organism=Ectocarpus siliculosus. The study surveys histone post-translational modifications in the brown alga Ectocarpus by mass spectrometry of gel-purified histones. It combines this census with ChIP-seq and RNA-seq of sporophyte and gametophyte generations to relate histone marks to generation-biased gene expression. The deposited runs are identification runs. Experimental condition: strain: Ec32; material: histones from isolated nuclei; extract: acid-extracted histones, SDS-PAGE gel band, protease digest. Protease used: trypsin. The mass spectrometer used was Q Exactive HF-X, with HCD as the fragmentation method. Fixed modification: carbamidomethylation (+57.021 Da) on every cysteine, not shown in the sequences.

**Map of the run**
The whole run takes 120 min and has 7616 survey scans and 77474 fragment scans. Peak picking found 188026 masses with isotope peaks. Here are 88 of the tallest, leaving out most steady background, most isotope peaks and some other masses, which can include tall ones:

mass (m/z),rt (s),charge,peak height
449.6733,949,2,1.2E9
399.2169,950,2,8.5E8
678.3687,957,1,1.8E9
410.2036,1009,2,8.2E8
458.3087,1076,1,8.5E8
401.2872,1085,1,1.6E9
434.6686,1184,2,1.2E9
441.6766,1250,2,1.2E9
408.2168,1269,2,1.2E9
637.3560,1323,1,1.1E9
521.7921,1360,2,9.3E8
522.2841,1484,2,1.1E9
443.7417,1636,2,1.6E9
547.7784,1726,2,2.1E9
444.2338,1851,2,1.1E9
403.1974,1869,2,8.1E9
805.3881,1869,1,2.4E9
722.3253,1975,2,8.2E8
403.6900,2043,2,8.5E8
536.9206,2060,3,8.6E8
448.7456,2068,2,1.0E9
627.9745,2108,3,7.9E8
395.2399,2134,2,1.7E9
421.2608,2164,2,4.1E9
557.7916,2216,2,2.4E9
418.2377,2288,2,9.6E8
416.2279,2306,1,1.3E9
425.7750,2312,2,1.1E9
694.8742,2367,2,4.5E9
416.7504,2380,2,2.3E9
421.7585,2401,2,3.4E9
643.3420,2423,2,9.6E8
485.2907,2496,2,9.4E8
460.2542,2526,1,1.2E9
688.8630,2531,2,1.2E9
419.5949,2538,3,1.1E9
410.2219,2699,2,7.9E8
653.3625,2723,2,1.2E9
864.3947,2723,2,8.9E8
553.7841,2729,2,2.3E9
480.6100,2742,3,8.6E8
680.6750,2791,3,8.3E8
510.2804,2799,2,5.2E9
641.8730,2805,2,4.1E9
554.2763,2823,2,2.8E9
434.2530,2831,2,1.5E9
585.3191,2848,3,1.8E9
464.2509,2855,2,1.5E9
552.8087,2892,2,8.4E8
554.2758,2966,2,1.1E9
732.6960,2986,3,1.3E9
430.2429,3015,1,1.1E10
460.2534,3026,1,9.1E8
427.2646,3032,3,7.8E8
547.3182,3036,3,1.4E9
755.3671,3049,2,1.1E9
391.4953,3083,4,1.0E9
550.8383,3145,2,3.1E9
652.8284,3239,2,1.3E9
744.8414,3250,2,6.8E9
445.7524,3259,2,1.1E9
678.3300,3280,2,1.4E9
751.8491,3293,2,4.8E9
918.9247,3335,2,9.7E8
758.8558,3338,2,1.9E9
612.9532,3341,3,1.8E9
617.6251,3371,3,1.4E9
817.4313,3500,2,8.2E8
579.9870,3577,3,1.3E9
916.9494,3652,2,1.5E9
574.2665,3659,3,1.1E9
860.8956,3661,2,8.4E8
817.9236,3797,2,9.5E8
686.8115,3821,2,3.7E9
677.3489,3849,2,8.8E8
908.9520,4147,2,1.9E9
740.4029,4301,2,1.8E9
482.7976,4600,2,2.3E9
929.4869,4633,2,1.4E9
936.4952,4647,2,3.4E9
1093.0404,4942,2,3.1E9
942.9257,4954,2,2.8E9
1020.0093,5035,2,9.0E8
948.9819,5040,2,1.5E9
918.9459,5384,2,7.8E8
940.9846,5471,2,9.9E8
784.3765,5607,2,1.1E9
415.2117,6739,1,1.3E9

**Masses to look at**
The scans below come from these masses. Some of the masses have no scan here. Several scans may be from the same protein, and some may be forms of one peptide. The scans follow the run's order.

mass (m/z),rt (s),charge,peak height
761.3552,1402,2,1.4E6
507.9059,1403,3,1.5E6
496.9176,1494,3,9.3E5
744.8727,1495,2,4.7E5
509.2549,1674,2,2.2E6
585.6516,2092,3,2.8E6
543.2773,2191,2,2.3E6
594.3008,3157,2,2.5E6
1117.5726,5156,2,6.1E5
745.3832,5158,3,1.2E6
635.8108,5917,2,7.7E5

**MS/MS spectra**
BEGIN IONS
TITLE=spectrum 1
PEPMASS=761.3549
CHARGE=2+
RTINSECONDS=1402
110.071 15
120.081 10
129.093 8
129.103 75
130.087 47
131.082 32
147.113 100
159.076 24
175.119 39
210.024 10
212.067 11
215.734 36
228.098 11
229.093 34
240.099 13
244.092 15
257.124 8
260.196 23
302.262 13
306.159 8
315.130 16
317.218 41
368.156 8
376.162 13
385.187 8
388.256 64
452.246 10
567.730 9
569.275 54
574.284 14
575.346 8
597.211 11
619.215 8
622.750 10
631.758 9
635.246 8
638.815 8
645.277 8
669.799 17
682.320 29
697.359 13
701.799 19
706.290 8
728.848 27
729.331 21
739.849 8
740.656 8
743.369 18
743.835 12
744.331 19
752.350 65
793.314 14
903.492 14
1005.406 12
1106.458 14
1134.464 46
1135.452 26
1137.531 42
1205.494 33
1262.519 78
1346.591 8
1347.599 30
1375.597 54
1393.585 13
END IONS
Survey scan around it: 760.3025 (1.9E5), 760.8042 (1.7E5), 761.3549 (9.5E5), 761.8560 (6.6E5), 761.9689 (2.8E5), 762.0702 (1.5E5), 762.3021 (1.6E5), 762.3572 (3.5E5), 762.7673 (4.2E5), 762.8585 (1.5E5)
Match: SASEEDRETEAGLK (0.99)
Protein: BRO1 domain-containing protein (Esi_0017_0013, D7FMH5)
Identified fragments: 129.103 is y1-H2O; 130.087 is y1-NH3; 131.082 is a2; 147.113 is y1; 159.076 is b2; 228.098 is b3-H2O; 260.196 is y2; 317.218 is y3; 388.256 is y4; 452.246 is y8++; 567.730 is b10++; 574.284 is y10++; 619.215 is b6; 622.750 is b12-H2O++; 631.758 is b12++; 682.320 is y12++; 752.350 is parent-H2O++; 903.492 is y8; 1005.406 is b9; 1106.458 is a10; 1134.464 is b10; 1205.494 is b11; 1262.519 is b12; 1346.591 is y12-NH3; 1347.599 is a13; 1375.597 is b13

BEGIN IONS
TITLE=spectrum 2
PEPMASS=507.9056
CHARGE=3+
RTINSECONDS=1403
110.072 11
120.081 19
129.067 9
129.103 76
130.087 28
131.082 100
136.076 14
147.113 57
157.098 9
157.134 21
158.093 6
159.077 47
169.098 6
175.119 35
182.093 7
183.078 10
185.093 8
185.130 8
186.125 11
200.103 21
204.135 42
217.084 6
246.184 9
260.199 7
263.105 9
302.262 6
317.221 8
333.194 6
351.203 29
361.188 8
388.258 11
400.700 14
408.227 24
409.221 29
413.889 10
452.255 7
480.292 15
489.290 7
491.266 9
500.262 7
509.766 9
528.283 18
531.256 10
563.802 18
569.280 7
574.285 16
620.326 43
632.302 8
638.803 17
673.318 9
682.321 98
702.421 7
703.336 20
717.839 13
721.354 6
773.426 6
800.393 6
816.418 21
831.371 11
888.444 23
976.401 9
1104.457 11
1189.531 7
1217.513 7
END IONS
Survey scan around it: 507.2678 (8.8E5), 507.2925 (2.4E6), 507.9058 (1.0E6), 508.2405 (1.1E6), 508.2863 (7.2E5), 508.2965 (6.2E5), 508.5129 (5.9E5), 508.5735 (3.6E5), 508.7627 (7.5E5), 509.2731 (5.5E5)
The same neutral mass as scan 1, at another charge and at about the same time. The peaks in common include that scan's b2, y1, y2, y3, y4, y8++, y10++ and y12++.
Match: SASEEDRETEAGLK (0.99)
Protein: BRO1 domain-containing protein (Esi_0017_0013, D7FMH5)
Identified fragments: 129.103 is y1-H2O; 130.087 is y1-NH3; 131.082 is a2; 147.113 is y1; 159.077 is b2; 260.199 is y2; 317.221 is y3; 388.258 is y4; 452.255 is y8++; 500.262 is y5-NH3; 509.766 is y9++; 574.285 is y10++; 638.803 is y11++; 673.318 is y12-H2O++; 682.321 is y12++; 717.839 is y13++

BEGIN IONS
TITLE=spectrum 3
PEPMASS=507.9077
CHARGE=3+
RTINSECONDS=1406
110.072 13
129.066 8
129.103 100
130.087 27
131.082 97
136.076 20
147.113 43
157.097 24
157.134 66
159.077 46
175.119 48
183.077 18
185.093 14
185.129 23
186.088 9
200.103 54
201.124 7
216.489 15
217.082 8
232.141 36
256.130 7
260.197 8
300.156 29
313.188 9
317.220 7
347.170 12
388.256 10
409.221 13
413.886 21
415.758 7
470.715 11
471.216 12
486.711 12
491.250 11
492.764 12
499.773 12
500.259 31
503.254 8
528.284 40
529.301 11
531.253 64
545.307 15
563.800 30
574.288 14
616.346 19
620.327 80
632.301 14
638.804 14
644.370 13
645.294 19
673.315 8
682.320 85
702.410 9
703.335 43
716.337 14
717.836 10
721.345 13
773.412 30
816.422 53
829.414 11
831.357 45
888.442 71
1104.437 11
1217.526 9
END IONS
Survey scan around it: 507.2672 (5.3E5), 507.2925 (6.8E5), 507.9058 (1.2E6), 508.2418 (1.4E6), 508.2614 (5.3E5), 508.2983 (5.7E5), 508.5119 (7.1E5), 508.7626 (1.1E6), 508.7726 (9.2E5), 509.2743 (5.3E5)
The same neutral mass as scan 1, in a different charge state and at about the same time. Recurring here: scan 1's b2, y1, y2, y3, y4, y10++ and y12++.
Match: SASEEDRETEAGLK (0.99)
Protein: BRO1 domain-containing protein (Esi_0017_0013, D7FMH5)
Identified fragments: 129.103 is y1-H2O; 130.087 is y1-NH3; 131.082 is a2; 147.113 is y1; 159.077 is b2; 260.197 is y2; 317.220 is y3; 388.256 is y4; 574.288 is y10++; 638.804 is y11++; 673.315 is y12-H2O++; 682.320 is y12++; 717.836 is y13++

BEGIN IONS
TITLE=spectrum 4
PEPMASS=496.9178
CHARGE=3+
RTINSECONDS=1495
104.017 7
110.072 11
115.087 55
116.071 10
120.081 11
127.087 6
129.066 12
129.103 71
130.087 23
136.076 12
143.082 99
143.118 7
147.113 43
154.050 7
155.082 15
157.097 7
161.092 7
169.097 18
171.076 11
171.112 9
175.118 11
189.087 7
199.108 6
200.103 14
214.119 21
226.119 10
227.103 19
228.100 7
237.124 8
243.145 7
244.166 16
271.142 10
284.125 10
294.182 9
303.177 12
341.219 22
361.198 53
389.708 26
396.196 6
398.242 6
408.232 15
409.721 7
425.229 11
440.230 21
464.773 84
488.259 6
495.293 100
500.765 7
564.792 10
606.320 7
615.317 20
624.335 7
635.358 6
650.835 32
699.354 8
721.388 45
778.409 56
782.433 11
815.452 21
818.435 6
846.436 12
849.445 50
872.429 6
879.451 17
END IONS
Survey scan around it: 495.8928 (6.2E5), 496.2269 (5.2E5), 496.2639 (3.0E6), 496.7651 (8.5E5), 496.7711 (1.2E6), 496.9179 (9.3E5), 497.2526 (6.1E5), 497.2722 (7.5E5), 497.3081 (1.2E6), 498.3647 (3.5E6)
Match: STATQIERPSDAGR (0.90)
Protein: BRO1 domain-containing protein (Esi_0017_0013, D7FMH5)
Identified fragments: 161.092 is a2; 171.076 is b2-H2O; 175.118 is y1; 189.087 is b2; 303.177 is y3; 500.765 is y9++; 564.792 is y10++; 615.317 is y11++; 650.835 is y12++
Another precursor seems to contribute: AAAGPEPGPPK/2 at m/z 496.26, with 143.082 is b2; 147.113 is y1; 214.119 is b3; 244.166 is y2; 271.142 is b4; 341.219 is y3; 398.242 is y4; 495.293 is y5; 624.335 is y6; 721.388 is y7; 778.409 is y8; 849.445 is y9

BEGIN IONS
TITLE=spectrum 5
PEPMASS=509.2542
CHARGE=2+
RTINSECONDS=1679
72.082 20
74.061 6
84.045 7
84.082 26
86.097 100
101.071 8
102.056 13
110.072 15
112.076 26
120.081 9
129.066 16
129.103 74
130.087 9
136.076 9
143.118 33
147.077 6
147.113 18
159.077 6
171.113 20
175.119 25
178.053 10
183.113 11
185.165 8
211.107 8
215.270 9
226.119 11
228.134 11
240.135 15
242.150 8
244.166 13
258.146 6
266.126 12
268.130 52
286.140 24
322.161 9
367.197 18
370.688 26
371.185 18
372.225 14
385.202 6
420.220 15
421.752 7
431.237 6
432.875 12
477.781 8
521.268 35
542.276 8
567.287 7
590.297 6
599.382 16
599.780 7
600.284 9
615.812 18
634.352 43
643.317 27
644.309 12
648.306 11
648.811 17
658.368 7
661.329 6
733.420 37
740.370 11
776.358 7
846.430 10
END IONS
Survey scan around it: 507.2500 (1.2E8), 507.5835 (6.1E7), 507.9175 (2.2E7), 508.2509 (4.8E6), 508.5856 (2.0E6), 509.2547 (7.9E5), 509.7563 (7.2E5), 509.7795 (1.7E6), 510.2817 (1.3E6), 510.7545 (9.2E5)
Match: AGLDAAM[+15.9949]PAGK (0.85)
Protein: BRO1 domain-containing protein (Esi_0017_0013, D7FMH5)
Identified fragments: 84.082 is immonium K-NH3; 86.097 is immonium L/I; 101.071 is a2; 129.066 is b2; 129.103 is y1-H2O; 130.087 is y1-NH3; 147.113 is y1; 242.150 is b3; 258.146 is y3-NH3; 372.225 is y4; 590.297 is y6; 644.309 is y7-NH3; 661.329 is y7; 776.358 is y8

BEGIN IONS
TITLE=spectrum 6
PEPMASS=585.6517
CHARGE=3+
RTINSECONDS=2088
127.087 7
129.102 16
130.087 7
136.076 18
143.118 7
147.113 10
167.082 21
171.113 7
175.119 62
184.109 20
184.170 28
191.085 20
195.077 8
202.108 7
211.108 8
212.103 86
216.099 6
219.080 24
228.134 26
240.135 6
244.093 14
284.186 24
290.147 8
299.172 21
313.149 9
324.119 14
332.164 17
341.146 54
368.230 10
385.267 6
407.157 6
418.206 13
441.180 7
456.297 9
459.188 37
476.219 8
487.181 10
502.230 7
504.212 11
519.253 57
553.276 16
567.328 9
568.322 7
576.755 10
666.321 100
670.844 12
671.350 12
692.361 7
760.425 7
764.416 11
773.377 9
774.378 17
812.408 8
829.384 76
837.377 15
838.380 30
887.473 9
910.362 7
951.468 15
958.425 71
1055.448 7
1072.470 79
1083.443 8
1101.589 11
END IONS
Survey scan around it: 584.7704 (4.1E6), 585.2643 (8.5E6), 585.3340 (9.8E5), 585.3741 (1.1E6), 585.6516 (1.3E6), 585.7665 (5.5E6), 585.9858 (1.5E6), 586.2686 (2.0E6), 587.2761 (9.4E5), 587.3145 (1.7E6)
Match: VQAVQQGGGGLNELKEK (0.90)
Protein: BRO1 domain-containing protein (Esi_0017_0013, D7FMH5)
Identified fragments: 129.102 is y1-H2O; 130.087 is y1-NH3; 147.113 is y1; 211.108 is b2-NH3; 228.134 is b2; 299.172 is b3; 670.844 is y13-NH3++; 671.350 is y13-NH3++ 13C; 760.425 is y6; 764.416 is y15++; 1101.589 is y11

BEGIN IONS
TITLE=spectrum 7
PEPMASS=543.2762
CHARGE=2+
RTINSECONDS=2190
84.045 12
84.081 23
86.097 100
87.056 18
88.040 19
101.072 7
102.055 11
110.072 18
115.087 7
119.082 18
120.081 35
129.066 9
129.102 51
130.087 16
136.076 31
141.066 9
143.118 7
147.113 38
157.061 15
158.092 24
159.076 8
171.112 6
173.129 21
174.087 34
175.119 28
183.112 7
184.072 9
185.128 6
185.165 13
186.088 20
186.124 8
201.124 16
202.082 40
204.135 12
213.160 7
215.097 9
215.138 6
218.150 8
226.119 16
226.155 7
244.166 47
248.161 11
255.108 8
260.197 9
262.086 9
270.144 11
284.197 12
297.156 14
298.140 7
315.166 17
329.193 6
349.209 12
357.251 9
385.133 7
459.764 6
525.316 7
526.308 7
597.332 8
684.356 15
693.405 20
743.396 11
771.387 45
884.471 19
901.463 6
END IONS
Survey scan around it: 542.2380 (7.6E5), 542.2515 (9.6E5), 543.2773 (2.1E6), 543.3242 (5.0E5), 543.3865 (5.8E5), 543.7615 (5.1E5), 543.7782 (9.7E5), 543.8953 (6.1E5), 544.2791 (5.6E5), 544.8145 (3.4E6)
Match: NSLSSTFTTK (0.99)
Protein: BRO1 domain-containing protein (Esi_0017_0013, D7FMH5)
Identified fragments: 84.081 is immonium K-NH3; 86.097 is immonium L/I; 87.056 is a1; 120.081 is immonium F; 129.102 is y1-H2O; 130.087 is y1-NH3; 147.113 is y1; 173.129 is internal-SL-CO; 174.087 is a2; 183.112 is internal-SL-H2O; 184.072 is b2-H2O; 201.124 is internal-SL; 202.082 is b2; 248.161 is y2; 297.156 is b3-H2O; 298.140 is b3-NH3; 315.166 is b3; 349.209 is y3; 684.356 is y6; 771.387 is y7; 884.471 is y8

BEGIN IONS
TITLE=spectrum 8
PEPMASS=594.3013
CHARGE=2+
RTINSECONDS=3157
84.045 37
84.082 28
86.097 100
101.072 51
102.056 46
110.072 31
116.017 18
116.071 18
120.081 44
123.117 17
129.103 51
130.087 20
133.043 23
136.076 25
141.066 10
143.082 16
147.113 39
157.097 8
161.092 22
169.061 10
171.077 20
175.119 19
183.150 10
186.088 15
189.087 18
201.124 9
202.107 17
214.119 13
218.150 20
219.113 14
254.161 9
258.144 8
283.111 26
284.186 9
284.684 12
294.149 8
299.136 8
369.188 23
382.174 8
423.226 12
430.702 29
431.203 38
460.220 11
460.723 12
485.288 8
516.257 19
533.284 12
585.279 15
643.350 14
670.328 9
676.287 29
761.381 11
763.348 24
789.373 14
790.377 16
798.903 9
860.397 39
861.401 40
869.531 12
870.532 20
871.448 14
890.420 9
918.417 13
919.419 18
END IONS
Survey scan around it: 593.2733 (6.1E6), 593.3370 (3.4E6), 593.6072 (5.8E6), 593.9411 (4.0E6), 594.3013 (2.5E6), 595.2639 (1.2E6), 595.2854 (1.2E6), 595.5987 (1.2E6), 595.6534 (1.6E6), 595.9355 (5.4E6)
Match: STQSTFLFEK (0.90)
Protein: BRO1 domain-containing protein (Esi_0017_0013, D7FMH5)
Identified fragments: 84.045 is immonium E-H2O; 84.082 is immonium K-NH3; 86.097 is immonium L/I; 101.072 is immonium Q; 102.056 is immonium E; 120.081 is immonium F; 129.103 is y1-H2O; 130.087 is y1-NH3; 147.113 is y1; 161.092 is a2; 171.077 is b2-H2O; 189.087 is b2; 258.144 is y2-H2O; 299.136 is b3-H2O; 423.226 is y3; 871.448 is y7

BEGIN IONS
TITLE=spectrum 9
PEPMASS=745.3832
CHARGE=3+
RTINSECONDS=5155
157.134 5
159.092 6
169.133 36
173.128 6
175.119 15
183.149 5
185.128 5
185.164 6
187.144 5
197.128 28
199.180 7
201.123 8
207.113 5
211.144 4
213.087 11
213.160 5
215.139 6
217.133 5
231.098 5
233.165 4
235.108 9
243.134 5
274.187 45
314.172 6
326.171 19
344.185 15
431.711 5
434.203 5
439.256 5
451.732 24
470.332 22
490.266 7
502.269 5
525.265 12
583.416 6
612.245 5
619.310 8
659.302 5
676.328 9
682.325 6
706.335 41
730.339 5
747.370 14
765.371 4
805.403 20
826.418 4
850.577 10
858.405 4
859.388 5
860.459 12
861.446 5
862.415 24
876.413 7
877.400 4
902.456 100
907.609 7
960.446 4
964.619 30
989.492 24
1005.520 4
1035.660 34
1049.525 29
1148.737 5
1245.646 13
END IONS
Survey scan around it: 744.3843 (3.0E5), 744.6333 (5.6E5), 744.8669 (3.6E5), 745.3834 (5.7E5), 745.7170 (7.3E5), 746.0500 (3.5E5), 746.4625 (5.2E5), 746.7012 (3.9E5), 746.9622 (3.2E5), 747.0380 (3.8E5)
Match: YAAQLEALEPVFPVSETDVR (0.99)
Protein: BRO1 domain-containing protein (Esi_0017_0013, D7FMH5)
Identified fragments: 157.134 is internal-AL-CO; 169.133 is internal-PV-CO; 175.119 is y1; 185.128 is internal-AL; 197.128 is internal-PV; 207.113 is a2; 213.087 is internal-ET-H2O; 215.139 is internal-LE-CO; 231.098 is internal-ET; 235.108 is b2; 243.134 is internal-LE; 274.187 is y2; 314.172 is internal-LEA; 326.171 is internal-EPV; 434.203 is b4; 439.256 is internal-LEPV; 451.732 is y8++; 490.266 is y4; 525.265 is y9++; 619.310 is y5; 659.302 is b6-NH3; 676.328 is b6; 706.335 is y6; 730.339 is b7-NH3; 747.370 is b7; 805.403 is y7; 860.459 is b8; 902.456 is y8; 989.492 is b9; 1049.525 is y9; 1245.646 is y11

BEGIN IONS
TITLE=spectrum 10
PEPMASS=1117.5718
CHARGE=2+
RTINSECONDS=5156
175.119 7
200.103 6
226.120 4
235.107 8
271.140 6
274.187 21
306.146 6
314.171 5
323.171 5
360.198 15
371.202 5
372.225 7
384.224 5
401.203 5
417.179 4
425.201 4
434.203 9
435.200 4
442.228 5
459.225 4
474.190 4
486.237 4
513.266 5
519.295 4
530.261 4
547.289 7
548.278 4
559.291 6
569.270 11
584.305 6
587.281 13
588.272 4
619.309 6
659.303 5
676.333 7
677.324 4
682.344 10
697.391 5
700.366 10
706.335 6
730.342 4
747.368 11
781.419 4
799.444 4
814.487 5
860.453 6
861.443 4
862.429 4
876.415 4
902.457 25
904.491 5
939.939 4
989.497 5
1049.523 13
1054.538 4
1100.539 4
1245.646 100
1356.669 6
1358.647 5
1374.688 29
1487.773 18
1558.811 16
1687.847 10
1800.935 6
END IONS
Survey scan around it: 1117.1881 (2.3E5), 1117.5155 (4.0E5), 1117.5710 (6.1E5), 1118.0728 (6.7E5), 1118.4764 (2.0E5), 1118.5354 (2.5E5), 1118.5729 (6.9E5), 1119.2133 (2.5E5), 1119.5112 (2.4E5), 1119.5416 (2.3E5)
Same neutral mass as scan 9, in a different charge state and at about the same time. Shared peaks include scan 9's b9, y1, y2, y5, y6, y8, y9 and y11.
Match: YAAQLEALEPVFPVSETDVR (0.99)
Protein: BRO1 domain-containing protein (Esi_0017_0013, D7FMH5)
Identified fragments: 175.119 is y1; 200.103 is internal-AQ; 235.107 is b2; 271.140 is internal-AAQ; 274.187 is y2; 306.146 is b3; 314.171 is internal-LEA; 371.202 is y3-H2O; 384.224 is internal-AAQL; 417.179 is b4-NH3; 434.203 is b4; 442.228 is internal-AQLE; 519.295 is a5; 530.261 is b5-NH3; 547.289 is b5; 619.309 is y5; 659.303 is b6-NH3; 676.333 is b6; 706.335 is y6; 730.342 is b7-NH3; 747.368 is b7; 860.453 is b8; 902.457 is y8; 989.497 is b9; 1049.523 is y9; 1245.646 is y11; 1356.669 is y12-H2O; 1374.688 is y12; 1487.773 is y13; 1558.811 is y14; 1687.847 is y15; 1800.935 is y16

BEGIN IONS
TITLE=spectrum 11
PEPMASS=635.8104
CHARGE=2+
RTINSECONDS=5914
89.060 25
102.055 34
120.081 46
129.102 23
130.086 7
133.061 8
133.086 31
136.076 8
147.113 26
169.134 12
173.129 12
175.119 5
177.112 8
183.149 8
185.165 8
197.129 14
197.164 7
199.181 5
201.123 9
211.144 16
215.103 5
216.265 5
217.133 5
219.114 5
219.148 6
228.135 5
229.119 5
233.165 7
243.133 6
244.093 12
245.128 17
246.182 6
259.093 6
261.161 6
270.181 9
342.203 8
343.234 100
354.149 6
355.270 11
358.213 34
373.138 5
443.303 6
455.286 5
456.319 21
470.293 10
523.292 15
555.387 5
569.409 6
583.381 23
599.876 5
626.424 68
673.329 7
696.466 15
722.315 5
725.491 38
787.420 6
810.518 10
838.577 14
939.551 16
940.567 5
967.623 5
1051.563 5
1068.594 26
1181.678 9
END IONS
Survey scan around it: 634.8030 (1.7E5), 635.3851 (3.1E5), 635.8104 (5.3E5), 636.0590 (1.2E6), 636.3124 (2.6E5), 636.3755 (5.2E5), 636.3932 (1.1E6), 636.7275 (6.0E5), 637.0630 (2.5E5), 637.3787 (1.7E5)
Match: no confident match
A peptide near this m/z would explain some peaks: KIIDILNEELVGLLPVK/3 at m/z 636.06, with 147.113 is y1; 246.182 is y2; 343.234 is y3; 355.270 is b3; 456.319 is y4; 583.381 is b5; 626.424 is y6; 696.466 is b6; 725.491 is y7; 838.577 is y8; 939.551 is b8; 967.623 is y9; 1068.594 is b9; 1181.678 is b10

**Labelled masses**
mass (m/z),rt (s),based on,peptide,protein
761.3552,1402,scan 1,SASEEDRETEAGLK,BRO1 domain-containing protein (D7FMH5)
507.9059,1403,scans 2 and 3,SASEEDRETEAGLK,BRO1 domain-containing protein (D7FMH5)
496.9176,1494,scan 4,STATQIERPSDAGR,BRO1 domain-containing protein (D7FMH5)
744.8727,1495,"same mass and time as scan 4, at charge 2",STATQIERPSDAGR,BRO1 domain-containing protein (D7FMH5)
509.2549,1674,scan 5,AGLDAAM[+15.9949]PAGK,BRO1 domain-containing protein (D7FMH5)
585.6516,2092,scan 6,VQAVQQGGGGLNELKEK,BRO1 domain-containing protein (D7FMH5)
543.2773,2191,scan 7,NSLSSTFTTK,BRO1 domain-containing protein (D7FMH5)
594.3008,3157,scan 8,STQSTFLFEK,BRO1 domain-containing protein (D7FMH5)
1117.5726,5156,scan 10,YAAQLEALEPVFPVSETDVR,BRO1 domain-containing protein (D7FMH5)
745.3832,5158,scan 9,YAAQLEALEPVFPVSETDVR,BRO1 domain-containing protein (D7FMH5)
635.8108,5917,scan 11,unassigned,-

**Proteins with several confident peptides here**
- Scans 1, 2, 3, 4, 5, 6, 7, 8, 9 and 10: 7 peptides of BRO1 domain-containing protein (Esi_0017_0013, D7FMH5). These scans cover residues 24-37, 43-62, 77-86, 100-113, 272-281, 407-423 and 517-527 of its 815 residues.